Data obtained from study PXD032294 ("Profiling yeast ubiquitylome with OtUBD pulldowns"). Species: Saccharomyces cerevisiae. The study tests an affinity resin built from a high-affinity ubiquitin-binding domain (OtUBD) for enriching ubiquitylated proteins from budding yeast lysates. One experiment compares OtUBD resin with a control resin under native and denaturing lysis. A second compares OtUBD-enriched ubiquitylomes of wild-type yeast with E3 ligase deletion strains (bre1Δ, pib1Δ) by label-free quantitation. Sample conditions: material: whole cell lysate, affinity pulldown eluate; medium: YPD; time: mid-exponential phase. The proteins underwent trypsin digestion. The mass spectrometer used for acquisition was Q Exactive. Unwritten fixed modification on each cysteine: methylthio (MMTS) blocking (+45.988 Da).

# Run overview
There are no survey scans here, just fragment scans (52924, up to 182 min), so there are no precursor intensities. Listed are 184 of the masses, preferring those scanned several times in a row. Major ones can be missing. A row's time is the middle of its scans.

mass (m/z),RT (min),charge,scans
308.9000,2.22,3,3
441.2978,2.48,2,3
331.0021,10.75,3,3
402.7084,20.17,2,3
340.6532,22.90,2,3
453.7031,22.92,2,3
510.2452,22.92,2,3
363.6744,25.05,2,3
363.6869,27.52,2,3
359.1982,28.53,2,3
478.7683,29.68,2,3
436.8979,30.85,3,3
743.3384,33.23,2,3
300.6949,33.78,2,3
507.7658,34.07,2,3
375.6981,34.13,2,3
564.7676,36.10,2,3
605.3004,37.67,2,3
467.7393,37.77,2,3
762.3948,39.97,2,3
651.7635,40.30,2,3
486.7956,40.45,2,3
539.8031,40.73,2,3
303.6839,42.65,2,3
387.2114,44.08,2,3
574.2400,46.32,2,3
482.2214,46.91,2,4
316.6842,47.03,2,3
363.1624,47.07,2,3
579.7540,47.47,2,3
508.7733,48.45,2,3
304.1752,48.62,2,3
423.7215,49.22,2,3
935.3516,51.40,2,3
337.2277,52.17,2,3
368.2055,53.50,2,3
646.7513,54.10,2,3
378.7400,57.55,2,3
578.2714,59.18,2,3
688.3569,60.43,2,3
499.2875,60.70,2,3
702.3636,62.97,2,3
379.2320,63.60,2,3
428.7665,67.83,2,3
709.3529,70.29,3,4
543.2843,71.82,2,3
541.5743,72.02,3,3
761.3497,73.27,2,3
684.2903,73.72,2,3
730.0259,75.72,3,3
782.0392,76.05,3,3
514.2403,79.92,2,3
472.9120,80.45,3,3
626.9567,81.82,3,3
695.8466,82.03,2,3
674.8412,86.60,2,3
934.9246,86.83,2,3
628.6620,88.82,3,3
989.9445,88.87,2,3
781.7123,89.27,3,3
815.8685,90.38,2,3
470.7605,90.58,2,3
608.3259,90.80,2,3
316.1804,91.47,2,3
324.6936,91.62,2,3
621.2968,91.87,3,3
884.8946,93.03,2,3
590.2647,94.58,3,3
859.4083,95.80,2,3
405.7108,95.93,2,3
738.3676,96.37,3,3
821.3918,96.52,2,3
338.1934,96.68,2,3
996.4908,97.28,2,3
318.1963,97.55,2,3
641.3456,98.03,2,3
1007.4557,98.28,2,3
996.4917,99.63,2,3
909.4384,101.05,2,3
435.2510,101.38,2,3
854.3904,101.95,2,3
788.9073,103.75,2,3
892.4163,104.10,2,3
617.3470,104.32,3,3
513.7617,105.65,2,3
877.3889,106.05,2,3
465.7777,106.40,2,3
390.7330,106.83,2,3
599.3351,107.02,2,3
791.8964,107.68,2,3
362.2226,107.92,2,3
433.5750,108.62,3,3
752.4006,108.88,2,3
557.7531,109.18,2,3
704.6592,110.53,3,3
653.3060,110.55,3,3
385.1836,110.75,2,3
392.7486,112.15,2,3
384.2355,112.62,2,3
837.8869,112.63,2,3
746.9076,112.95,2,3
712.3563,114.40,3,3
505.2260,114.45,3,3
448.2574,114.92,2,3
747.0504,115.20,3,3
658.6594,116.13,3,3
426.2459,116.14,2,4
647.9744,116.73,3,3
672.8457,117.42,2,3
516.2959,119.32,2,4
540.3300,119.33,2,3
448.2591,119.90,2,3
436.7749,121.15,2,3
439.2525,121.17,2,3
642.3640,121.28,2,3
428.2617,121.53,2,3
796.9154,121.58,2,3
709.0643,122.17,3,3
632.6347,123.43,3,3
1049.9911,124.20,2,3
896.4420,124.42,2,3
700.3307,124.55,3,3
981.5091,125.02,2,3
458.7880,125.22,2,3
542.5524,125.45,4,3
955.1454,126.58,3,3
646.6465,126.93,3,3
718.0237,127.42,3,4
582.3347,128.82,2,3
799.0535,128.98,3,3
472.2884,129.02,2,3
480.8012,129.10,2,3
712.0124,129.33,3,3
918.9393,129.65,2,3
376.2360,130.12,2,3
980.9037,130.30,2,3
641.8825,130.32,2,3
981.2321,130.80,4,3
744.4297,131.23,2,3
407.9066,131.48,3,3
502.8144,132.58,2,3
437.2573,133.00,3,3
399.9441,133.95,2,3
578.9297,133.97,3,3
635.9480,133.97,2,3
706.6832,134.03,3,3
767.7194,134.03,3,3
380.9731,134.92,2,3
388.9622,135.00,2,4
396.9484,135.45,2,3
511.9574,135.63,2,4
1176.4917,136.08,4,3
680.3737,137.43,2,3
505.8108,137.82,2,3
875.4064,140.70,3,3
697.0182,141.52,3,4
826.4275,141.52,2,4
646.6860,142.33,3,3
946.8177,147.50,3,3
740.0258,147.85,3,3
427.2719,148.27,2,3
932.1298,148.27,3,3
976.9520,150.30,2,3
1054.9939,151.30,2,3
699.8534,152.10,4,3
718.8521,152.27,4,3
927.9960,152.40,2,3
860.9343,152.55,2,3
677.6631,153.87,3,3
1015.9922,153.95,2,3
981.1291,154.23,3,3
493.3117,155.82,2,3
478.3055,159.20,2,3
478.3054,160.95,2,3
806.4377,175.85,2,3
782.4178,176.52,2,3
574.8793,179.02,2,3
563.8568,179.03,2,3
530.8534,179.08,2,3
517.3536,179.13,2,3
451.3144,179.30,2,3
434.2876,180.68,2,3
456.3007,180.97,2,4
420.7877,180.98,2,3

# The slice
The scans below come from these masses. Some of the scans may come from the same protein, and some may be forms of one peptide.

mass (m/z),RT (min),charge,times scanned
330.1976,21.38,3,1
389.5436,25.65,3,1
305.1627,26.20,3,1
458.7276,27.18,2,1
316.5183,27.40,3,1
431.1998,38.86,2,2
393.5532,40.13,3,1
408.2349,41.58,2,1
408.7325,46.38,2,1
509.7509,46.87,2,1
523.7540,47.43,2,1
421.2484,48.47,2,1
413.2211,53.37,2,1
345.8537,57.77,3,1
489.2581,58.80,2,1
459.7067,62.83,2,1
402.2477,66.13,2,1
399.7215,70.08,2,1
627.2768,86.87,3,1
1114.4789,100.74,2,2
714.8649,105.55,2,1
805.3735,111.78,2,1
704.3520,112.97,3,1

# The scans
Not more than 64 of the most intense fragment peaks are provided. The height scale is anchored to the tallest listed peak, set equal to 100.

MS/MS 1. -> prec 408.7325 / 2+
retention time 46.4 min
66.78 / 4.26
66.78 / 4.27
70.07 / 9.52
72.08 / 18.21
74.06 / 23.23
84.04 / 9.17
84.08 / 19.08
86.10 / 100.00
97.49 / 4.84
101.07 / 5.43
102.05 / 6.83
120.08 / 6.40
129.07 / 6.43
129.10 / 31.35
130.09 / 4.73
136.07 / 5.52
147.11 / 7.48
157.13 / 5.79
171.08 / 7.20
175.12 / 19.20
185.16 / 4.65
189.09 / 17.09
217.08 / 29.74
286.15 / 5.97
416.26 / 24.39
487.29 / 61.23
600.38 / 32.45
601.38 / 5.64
Proposed sequence: TDIALQR
How sure: 95%
Source protein: Deadenylation-dependent mRNA-decapping factor PAT1 (PAT1, P25644)
Fragment ions:
- 74.06: a1
- 84.04: imm Q-17
- 86.10: imm L/I
- 101.07: imm Q
- 175.12: y1
- 189.09: a2
- 217.08: b2
- 286.15: y2-17
- 416.26: y3
- 487.29: y4
- 600.38: y5

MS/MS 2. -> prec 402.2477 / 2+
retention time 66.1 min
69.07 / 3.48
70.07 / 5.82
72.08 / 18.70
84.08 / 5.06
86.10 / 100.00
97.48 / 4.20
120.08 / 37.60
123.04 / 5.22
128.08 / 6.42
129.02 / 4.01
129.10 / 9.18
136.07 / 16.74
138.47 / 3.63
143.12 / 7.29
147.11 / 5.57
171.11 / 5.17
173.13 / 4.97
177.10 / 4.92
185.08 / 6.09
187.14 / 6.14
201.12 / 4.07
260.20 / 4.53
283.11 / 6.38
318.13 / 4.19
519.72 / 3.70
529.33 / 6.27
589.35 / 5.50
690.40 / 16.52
Proposed sequence: no confident match

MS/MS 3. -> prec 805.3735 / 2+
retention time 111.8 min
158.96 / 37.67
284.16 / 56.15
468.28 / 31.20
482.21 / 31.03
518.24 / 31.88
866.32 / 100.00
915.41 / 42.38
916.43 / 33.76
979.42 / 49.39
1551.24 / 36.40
Proposed sequence: TSITDILNM[Oxidation]DDEAR
How sure: 60%
Close rivals: something else - 40%
Source protein: Something about silencing protein 10 (SAS10, Q12136), if the peptide is right
Fragment ions:
- 284.16: b3-18
- 518.24: b5
- 866.32: y7
- 979.42: y8

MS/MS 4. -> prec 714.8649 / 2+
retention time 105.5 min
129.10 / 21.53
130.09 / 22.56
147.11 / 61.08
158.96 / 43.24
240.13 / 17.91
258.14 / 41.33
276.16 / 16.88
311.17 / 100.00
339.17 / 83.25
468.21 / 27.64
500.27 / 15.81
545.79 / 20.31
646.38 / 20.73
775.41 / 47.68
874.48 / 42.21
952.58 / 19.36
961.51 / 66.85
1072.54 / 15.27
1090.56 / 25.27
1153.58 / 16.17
Proposed sequence: [Gln->pyro-Glu]-QNIESVEKEIEK
How sure: 99%
Source protein: Nuclear segregation protein BFR1 (BFR1, P38934)
Fragment ions:
- 129.10: y1-18
- 130.09: y1-17
- 147.11: y1
- 258.14: y2-18
- 276.16: y2
- 311.17: a3
- 339.17: b3
- 468.21: b4
- 500.27: y4-18
- 545.79: y9^2+
- 646.38: y5
- 775.41: y6
- 874.48: y7
- 961.51: y8
- 1072.54: y9-18
- 1090.56: y9
- 1153.58: b10

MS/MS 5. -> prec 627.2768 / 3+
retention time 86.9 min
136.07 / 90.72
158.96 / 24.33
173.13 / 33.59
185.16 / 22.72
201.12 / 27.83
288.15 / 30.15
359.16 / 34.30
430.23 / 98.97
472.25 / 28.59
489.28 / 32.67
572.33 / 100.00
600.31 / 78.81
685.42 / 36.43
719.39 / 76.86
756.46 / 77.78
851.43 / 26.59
Proposed sequence: RSDLQFYDM[Oxidation]DYPGEK
How sure: 90%
Source protein: Eukaryotic translation initiation factor 3 subunit B (PRT1, P06103)
Fragment ions:
- 136.07: imm Y
- 359.16: b3
- 430.23: y4
- 472.25: b4
- 600.31: b5

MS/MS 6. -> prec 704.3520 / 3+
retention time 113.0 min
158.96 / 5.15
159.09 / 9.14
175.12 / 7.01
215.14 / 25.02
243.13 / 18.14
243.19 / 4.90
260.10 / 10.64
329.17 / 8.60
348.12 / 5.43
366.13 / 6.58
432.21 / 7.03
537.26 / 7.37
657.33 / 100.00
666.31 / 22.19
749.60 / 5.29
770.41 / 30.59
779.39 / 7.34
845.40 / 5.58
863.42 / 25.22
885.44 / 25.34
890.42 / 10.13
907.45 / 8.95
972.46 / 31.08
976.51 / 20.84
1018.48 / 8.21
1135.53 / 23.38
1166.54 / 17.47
Proposed sequence: NDKFTVSAIYSDLPQQER
How sure: 90%
Source protein: ATP-dependent RNA helicase eIF4A (TIF1, P10081)
Fragment ions:
- 175.12: y1
- 329.17: y5^2+
- 348.12: int. YSD-18
- 366.13: int. YSD
- 432.21: y3
- 657.33: y5
- 770.41: y6
- 845.40: b8-18
- 863.42: b8
- 885.44: y7
- 972.46: y8
- 976.51: b9
- 1135.53: y9

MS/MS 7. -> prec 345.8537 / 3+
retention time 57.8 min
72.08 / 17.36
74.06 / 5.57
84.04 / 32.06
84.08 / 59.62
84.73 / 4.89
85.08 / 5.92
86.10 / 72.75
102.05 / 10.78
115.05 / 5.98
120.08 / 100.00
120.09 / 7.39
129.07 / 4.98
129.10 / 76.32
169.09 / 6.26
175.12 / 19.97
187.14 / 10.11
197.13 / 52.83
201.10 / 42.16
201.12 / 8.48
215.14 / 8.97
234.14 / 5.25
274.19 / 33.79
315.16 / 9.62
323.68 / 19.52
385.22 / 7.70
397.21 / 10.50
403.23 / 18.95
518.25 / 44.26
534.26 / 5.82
Proposed sequence: ELFKDEVR
How sure: 99%
Source protein: GMP synthase [glutamine-hydrolyzing] (GUA1, P38625)
Fragment ions:
- 72.08: imm V
- 84.04: imm E-18
- 84.08: imm K-17
- 86.10: imm L/I
- 102.05: a1
- 120.08: imm F
- 175.12: y1
- 215.14: a2
- 274.19: y2
- 315.16: y5-17^2+
- 323.68: y5^2+
- 385.22: y3-18
- 397.21: y6^2+
- 403.23: y3
- 518.25: y4

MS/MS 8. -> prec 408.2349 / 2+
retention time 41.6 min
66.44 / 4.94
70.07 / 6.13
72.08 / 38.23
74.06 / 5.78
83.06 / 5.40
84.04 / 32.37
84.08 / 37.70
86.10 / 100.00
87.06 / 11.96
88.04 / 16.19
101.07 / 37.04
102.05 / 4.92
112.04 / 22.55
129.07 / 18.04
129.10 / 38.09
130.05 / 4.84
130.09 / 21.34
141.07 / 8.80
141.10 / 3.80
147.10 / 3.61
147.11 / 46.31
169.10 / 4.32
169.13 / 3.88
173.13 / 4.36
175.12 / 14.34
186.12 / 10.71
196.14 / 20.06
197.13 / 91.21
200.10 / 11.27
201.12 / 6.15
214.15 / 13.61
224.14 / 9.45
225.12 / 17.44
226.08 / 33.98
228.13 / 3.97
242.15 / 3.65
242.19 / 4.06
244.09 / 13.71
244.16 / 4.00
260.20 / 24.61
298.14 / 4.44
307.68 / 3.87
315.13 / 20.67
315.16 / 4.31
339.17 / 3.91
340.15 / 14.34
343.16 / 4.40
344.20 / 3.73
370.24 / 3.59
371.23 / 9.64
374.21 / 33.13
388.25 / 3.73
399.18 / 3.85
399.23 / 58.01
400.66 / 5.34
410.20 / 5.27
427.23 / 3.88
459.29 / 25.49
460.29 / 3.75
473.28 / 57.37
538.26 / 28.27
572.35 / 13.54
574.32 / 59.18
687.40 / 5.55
Proposed sequence: QLDAQIK
How sure: 99%
Source protein: Nuclear segregation protein BFR1 (BFR1, P38934)
Fragment ions:
- 84.04: imm Q-17
- 84.08: imm K-17
- 86.10: imm L/I
- 88.04: imm D
- 101.07: a1
- 129.10: y1-18
- 130.09: y1-17
- 147.11: y1
- 200.10: int. AQ
- 214.15: a2
- 224.14: b2-18
- 225.12: b2-17
- 242.15: b2
- 242.19: y2-18
- 260.20: y2
- 315.13: int. DAQ
- 339.17: b3-18
- 340.15: b3-17
- 344.20: y6^2+
- 370.24: y3-18
- 371.23: y3-17
- 388.25: y3
- 399.23: prec-18^2+
- 410.20: b4-18
- 459.29: y4
- 538.26: b5-18
- 574.32: y5
- 687.40: y6

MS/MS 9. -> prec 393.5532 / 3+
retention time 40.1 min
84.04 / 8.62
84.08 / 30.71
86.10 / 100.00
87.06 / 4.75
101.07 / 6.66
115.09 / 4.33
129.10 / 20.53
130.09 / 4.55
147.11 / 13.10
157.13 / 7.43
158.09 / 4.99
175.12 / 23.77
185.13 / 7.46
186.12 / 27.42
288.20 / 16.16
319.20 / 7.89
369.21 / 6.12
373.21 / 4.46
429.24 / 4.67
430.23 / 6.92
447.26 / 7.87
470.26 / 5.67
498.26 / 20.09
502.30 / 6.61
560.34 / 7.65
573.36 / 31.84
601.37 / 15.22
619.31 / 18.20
Proposed sequence: M[Oxidation]KETLIQTAK
How sure: 90%
Source protein: Prefoldin subunit 2 (GIM4, P40005)
Fragment ions:
- 84.04: imm E-18
- 84.08: imm K-17
- 86.10: imm L/I
- 101.07: imm Q
- 129.10: y1-18
- 130.09: y1-17
- 147.11: y1
- 319.20: y3
- 429.24: y4-18
- 430.23: y4-17
- 447.26: y4
- 560.34: y5
- 619.31: b5

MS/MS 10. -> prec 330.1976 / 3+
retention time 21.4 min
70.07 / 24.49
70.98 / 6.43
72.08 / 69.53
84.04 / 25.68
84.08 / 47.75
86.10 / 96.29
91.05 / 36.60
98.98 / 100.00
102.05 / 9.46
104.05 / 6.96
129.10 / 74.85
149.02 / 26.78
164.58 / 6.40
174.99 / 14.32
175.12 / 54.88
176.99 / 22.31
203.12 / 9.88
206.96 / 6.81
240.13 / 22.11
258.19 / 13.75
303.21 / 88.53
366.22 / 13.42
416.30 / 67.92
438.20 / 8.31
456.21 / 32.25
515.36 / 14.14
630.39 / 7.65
Proposed sequence: EKTDVIKR
How sure: 99%
Source protein: Eukaryotic translation initiation factor 3 subunit B (PRT1, P06103)
Fragment ions:
- 72.08: imm V
- 84.04: imm E-18
- 84.08: imm K-17
- 86.10: imm L/I
- 102.05: a1
- 175.12: y1
- 240.13: b2-18
- 258.19: y4^2+
- 303.21: y2
- 366.22: y6^2+
- 416.30: y3
- 456.21: b4-18
- 515.36: y4
- 630.39: y5

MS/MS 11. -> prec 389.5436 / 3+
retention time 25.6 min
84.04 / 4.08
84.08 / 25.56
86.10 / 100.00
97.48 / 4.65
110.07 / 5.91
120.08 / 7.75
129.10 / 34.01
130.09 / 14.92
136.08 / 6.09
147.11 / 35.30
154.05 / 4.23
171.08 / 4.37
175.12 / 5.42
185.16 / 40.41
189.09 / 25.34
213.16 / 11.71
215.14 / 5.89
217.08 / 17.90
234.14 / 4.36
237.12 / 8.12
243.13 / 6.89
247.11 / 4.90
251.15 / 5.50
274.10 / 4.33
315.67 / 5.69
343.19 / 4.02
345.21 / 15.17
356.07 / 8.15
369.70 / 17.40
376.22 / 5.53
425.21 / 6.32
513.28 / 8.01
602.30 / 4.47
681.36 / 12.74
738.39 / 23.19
Proposed sequence: IVSEGPAHTGAK
How sure: 99%
Source protein: Coronin-like protein (CRN1, Q06440)
Fragment ions:
- 84.04: imm E-18
- 84.08: imm K-17
- 86.10: imm L/I
- 110.07: imm H
- 129.10: y1-18
- 130.09: y1-17
- 147.11: y1
- 185.16: a2
- 189.09: int. SE-28
- 213.16: b2
- 217.08: int. SE
- 274.10: int. SEG
- 369.70: y8^2+
- 376.22: y4
- 425.21: y9-18^2+
- 513.28: y5
- 681.36: y7
- 738.39: y8

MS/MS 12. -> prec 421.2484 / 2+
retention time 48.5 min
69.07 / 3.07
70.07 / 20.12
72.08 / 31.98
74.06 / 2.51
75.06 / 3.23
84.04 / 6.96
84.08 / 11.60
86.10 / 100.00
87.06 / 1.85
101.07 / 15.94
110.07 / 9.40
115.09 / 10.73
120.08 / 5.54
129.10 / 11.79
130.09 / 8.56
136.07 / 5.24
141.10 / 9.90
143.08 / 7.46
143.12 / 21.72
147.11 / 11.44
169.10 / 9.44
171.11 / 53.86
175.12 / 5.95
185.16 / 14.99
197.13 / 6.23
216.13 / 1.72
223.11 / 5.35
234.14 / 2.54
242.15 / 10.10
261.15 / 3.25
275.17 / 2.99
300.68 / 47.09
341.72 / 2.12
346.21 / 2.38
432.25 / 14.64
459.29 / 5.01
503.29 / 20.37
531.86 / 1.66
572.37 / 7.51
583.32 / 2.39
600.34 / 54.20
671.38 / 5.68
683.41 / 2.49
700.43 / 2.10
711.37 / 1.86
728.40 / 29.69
Proposed sequence: IGAPASGLR
How sure: 99%
Source protein: Coatomer subunit alpha (COP1, P53622)
Fragment ions:
- 70.07: imm P
- 86.10: imm L/I
- 141.10: int. AP-28
- 143.12: a2
- 169.10: int. AP
- 171.11: b2
- 175.12: y1
- 242.15: b3
- 300.68: y6^2+
- 432.25: y4
- 503.29: y5
- 583.32: y6-17
- 600.34: y6
- 671.38: y7
- 711.37: y8-17
- 728.40: y8

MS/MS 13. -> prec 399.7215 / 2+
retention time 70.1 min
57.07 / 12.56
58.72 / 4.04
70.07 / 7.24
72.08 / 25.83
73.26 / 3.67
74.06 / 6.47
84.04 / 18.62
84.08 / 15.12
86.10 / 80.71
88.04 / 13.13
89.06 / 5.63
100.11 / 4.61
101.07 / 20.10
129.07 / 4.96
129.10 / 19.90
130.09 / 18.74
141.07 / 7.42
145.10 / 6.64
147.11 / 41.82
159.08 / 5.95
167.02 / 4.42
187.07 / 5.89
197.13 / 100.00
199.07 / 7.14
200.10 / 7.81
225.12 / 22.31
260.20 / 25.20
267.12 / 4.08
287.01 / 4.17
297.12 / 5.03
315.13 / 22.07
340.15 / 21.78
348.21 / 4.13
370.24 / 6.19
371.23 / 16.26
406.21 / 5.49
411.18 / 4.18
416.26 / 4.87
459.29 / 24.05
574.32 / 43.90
Against scan 8, the neutral mass is about 17.03 Da lighter. Recurring here: that scan's y1, y2, y4 and y5. Shifted by that mass: scan 8's b2 to 225.12.
Proposed sequence: [Gln->pyro-Glu]-QLDAQIK
How sure: 99%
Source protein: Nuclear segregation protein BFR1 (BFR1, P38934)
Fragment ions:
- 84.04: a1
- 84.08: imm K-17
- 86.10: imm L/I
- 88.04: imm D
- 101.07: imm Q
- 129.10: y1-18
- 130.09: y1-17
- 147.11: y1
- 159.08: int. DA-28
- 187.07: int. DA
- 197.13: a2
- 200.10: int. AQ
- 225.12: b2
- 260.20: y2
- 315.13: int. DAQ
- 340.15: b3
- 370.24: y3-18
- 371.23: y3-17
- 411.18: b4
- 459.29: y4
- 574.32: y5

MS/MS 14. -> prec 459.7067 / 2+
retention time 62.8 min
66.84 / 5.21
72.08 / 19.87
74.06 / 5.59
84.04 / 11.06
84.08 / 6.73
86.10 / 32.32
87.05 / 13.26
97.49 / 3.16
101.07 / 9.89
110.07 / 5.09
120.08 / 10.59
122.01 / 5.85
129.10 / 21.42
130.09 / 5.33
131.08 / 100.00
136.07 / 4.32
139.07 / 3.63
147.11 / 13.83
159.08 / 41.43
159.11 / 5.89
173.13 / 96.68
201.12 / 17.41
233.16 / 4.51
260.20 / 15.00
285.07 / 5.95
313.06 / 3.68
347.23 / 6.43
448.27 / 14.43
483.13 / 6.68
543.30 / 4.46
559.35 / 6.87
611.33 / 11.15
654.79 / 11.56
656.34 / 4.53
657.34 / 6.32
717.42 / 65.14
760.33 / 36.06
Proposed sequence: SACYTSLK
How sure: 99%
Source protein: Heat shock protein STI1 (STI1, P15705)
Fragment ions:
- 74.06: imm T
- 84.08: imm K-17
- 86.10: imm L/I
- 129.10: y1-18
- 130.09: y1-17
- 131.08: a2
- 136.07: imm Y
- 147.11: y1
- 159.08: b2
- 173.13: int. SL-28
- 201.12: int. SL
- 260.20: y2
- 285.07: int. CY-28
- 313.06: int. CY
- 347.23: y3
- 448.27: y4
- 611.33: y5
- 760.33: y6

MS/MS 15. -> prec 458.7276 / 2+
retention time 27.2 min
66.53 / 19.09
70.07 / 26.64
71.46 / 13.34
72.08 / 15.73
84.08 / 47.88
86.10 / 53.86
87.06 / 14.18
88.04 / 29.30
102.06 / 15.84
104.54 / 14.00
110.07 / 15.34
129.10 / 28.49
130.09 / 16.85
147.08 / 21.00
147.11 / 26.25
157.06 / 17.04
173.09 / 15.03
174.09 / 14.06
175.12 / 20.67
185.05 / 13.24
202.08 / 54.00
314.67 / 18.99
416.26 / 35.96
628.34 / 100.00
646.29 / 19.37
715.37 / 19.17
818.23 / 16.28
Proposed sequence: NSSPDQIR
How sure: 90%
Source protein: Nucleolar protein 6 (NOP6, Q07623)
Fragment ions:
- 70.07: imm P
- 86.10: imm L/I
- 87.06: a1
- 88.04: imm D
- 174.09: a2
- 175.12: y1
- 185.05: b2-17
- 202.08: b2
- 314.67: y5^2+
- 416.26: y3
- 628.34: y5
- 715.37: y6

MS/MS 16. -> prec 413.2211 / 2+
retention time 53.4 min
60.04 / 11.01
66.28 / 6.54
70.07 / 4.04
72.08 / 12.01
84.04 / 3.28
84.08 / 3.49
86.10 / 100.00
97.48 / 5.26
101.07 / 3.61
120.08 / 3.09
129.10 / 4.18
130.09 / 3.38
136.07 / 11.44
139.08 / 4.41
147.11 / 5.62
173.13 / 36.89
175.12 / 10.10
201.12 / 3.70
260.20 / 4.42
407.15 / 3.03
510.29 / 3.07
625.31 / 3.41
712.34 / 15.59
Proposed sequence: LSDSYLK
How sure: 99%
Source protein: rRNA biogenesis protein RRP5 (RRP5, Q05022)
Fragment ions:
- 60.04: imm S
- 84.08: imm K-17
- 86.10: imm L/I
- 129.10: y1-18
- 130.09: y1-17
- 136.07: imm Y
- 147.11: y1
- 173.13: a2
- 201.12: b2
- 260.20: y2
- 510.29: y4
- 625.31: y5
- 712.34: y6

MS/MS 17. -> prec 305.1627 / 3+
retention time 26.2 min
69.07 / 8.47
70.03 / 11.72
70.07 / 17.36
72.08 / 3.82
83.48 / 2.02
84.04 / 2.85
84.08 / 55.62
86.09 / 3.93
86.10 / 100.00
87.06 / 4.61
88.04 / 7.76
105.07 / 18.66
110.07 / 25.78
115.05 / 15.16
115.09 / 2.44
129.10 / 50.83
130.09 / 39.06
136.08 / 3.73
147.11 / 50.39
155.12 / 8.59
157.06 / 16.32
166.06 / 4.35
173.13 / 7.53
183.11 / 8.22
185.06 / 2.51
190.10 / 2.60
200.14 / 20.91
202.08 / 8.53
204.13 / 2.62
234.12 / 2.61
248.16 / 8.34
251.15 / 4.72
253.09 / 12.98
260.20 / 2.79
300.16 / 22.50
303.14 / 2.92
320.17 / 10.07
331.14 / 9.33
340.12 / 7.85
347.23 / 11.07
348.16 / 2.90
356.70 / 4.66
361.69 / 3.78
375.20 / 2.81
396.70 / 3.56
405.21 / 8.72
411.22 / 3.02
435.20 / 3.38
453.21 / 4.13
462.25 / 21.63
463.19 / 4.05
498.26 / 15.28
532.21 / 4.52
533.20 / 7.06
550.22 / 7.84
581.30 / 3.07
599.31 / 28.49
Proposed sequence: SNIHDSIK
How sure: 99%
Source protein: Nuclear segregation protein BFR1 (BFR1, P38934)
Fragment ions:
- 84.08: imm K-17
- 86.10: imm L/I
- 87.06: imm N
- 88.04: imm D
- 110.07: imm H
- 129.10: y1-18
- 130.09: y1-17
- 147.11: y1
- 185.06: b2-17
- 202.08: b2
- 251.15: int. IH
- 253.09: int. HD
- 260.20: y2
- 300.16: y5^2+
- 340.12: int. HDS
- 347.23: y3
- 356.70: y6^2+
- 405.21: y7-17^2+
- 435.20: b4-17
- 453.21: int. IHDS
- 462.25: y4
- 550.22: b5-17
- 581.30: y5-18
- 599.31: y5

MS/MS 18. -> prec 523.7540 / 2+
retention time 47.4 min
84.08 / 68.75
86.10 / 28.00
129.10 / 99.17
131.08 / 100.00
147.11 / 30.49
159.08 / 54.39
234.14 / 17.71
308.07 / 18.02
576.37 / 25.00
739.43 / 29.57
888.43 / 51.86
Against scan 14, the neutral mass is about 128.09 Da heavier. Shared peaks include that scan's b2 and y1. Shifted by that mass: scan 14's y4 to 576.37 (y5 here), y5 to 739.43 (y6 here), y6 to 888.43 (y7 here).
Proposed sequence: SACYTSLKK
How sure: 99%
Source protein: Heat shock protein STI1 (STI1, P15705)
Fragment ions:
- 84.08: imm K-17
- 86.10: imm L/I
- 129.10: y1-18
- 131.08: a2
- 147.11: y1
- 159.08: b2
- 308.07: b3
- 576.37: y5
- 739.43: y6
- 888.43: y7

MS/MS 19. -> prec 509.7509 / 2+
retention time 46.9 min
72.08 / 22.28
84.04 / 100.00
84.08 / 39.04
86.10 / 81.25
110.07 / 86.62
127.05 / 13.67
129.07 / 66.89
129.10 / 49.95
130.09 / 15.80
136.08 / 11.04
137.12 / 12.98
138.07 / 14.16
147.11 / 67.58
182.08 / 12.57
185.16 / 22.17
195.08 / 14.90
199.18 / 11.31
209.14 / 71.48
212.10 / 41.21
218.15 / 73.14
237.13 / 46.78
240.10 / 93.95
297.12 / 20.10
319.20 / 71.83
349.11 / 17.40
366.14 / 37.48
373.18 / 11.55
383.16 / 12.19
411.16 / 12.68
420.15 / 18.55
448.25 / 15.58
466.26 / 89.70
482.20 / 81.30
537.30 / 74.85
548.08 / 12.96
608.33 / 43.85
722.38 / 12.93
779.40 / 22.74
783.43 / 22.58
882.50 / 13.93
Proposed sequence: [Gln->pyro-Glu]-QQGNAAFTAK
How sure: 99%
Source protein: Heat shock protein STI1 (STI1, P15705)
Fragment ions:
- 84.04: a1
- 84.08: imm K-17
- 129.10: y1-18
- 130.09: y1-17
- 147.11: y1
- 212.10: a2
- 218.15: y2
- 240.10: b2
- 297.12: b3
- 319.20: y3
- 383.16: a4
- 411.16: b4
- 448.25: y4-18
- 466.26: y4
- 482.20: b5
- 537.30: y5
- 608.33: y6
- 722.38: y7
- 779.40: y8

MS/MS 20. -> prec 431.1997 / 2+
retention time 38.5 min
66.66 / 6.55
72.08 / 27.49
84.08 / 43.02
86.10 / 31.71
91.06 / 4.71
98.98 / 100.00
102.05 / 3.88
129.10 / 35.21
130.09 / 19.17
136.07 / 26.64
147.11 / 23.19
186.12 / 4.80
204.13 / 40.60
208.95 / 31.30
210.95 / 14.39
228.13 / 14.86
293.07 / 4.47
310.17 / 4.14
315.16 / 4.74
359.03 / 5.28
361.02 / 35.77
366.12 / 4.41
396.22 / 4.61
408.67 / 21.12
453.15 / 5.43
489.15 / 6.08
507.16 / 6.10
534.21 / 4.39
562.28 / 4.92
Proposed sequence: unknown

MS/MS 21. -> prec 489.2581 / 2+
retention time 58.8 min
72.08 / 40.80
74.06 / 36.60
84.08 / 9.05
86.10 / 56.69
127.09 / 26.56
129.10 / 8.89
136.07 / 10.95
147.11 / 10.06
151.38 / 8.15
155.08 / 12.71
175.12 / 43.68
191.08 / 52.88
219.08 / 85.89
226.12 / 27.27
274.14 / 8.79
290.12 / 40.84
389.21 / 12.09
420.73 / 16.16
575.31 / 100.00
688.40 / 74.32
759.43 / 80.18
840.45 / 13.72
Proposed sequence: M[Oxidation]AALSVVDR
How sure: 99%
Source protein: [NU+] prion formation protein 1 (NEW1, Q08972)
Fragment ions:
- 72.08: imm V
- 86.10: imm L/I
- 155.08: b2-64
- 175.12: y1
- 191.08: a2
- 219.08: b2
- 226.12: b3-64
- 290.12: b3
- 389.21: y3
- 575.31: y5
- 688.40: y6
- 759.43: y7

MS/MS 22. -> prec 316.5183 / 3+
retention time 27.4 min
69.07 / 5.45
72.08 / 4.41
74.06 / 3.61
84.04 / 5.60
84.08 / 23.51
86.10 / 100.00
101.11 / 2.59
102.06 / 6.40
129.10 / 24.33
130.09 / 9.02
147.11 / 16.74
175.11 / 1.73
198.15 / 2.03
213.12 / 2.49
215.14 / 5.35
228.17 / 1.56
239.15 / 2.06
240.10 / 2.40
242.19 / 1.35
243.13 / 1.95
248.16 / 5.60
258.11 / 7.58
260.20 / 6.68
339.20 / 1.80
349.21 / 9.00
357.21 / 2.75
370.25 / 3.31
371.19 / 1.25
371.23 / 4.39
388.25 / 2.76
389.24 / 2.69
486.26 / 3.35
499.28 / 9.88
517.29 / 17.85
Proposed sequence: KVEELTTK
How sure: 99%
Source protein: ATP-dependent RNA helicase eIF4A (TIF1, P10081)
Fragment ions:
- 72.08: imm V
- 74.06: y1^2+
- 84.04: imm E-18
- 84.08: imm K-17
- 86.10: imm L/I
- 101.11: a1
- 102.06: imm E
- 129.10: y1-18
- 130.09: y1-17
- 147.11: y1
- 175.11: y3^2+
- 215.14: int. LT
- 228.17: b2
- 243.13: int. EL
- 248.16: y2
- 339.20: b3-18
- 349.21: y3
- 357.21: b3
- 486.26: b4

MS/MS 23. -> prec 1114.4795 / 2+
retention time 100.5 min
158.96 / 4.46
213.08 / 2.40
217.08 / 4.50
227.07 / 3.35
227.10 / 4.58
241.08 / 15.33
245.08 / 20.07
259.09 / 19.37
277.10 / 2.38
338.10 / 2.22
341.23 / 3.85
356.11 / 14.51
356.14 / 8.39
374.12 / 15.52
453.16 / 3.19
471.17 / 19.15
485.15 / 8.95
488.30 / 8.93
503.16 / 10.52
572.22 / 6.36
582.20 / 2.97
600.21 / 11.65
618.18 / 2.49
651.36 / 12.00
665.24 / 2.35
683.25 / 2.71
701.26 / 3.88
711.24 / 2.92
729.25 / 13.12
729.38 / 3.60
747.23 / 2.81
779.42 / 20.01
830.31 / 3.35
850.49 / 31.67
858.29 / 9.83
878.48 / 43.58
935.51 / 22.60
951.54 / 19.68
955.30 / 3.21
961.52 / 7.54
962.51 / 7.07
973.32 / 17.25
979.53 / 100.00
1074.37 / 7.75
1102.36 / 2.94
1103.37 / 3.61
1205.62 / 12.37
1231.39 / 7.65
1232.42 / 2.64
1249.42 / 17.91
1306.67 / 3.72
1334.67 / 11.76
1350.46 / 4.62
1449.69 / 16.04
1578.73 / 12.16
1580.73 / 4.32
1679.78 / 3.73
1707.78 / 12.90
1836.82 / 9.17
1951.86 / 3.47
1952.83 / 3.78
Proposed sequence: RLAFYQVTPEEDEEEDEE
How sure: 99%
Source protein: Large ribosomal subunit protein eL22A (RPL22A, P05749)
Fragment ions:
- 217.08: int. ED-28
- 227.07: int. ED-18
- 227.10: int. PE
- 245.08: int. ED
- 259.09: y2-18
- 277.10: y2
- 341.23: b3
- 356.14: int. PEE
- 374.12: y3-18
- 471.17: int. PEED
- 488.30: b4
- 503.16: y4-18
- 600.21: int. PEEDE
- 651.36: b5
- 729.25: int. PEEDEE
- 779.42: b6
- 850.49: a7
- 878.48: b7
- 951.54: a8
- 961.52: b8-18
- 962.51: b8-17
- 979.53: b8
- 1205.62: b10
- 1231.39: y10-18
- 1249.42: y10
- 1306.67: a11
- 1334.67: b11
- 1350.46: y11
- 1449.69: b12
- 1578.73: b13
- 1679.78: a14
- 1707.78: b14
- 1836.82: b15
- 1951.86: b16

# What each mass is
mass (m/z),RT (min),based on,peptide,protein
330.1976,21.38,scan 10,EKTDVIKR,PRT1
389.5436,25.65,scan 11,IVSEGPAHTGAK,CRN1
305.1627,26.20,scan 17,SNIHDSIK,BFR1
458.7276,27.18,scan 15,NSSPDQIR,NOP6
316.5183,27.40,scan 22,KVEELTTK,TIF1
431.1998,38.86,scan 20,unknown,-
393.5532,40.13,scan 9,M[Oxidation]KETLIQTAK,GIM4
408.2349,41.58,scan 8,QLDAQIK,BFR1
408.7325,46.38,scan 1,TDIALQR,PAT1
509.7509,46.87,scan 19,[Gln->pyro-Glu]-QQGNAAFTAK,STI1
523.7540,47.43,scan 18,SACYTSLKK,STI1
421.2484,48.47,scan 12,IGAPASGLR,COP1
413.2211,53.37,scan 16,LSDSYLK,RRP5
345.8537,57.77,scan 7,ELFKDEVR,GUA1
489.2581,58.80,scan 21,M[Oxidation]AALSVVDR,NEW1
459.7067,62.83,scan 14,SACYTSLK,STI1
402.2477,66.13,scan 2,unknown,-
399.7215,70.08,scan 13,[Gln->pyro-Glu]-QLDAQIK,BFR1
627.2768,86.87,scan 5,RSDLQFYDM[Oxidation]DYPGEK,PRT1
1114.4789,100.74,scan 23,RLAFYQVTPEEDEEEDEE,RPL22A
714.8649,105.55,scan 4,[Gln->pyro-Glu]-QNIESVEKEIEK,BFR1
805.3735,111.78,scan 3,TSITDILNM[Oxidation]DDEAR (uncertain),"SAS10, if the peptide is right"
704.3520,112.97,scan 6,NDKFTVSAIYSDLPQQER,TIF1

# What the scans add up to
- Scans 4, 8, 13 and 17: 3 peptides of Nuclear segregation protein BFR1 (BFR1, P38934). These scans cover residues 76-90 and 426-437 of its 470 residues.
- Scans 5 and 10: 2 peptides of Eukaryotic translation initiation factor 3 subunit B (PRT1, P06103). These scans cover residues 530-537 and 573-587 of its 763 residues.
- Scans 6 and 22: 2 peptides of ATP-dependent RNA helicase eIF4A (TIF1, P10081). These scans cover residues 272-279 and 282-299 of its 395 residues.
- Scans 14, 18 and 19: 3 peptides of Heat shock protein STI1 (STI1, P15705). These scans cover residues 10-19 and 47-55 of its 589 residues.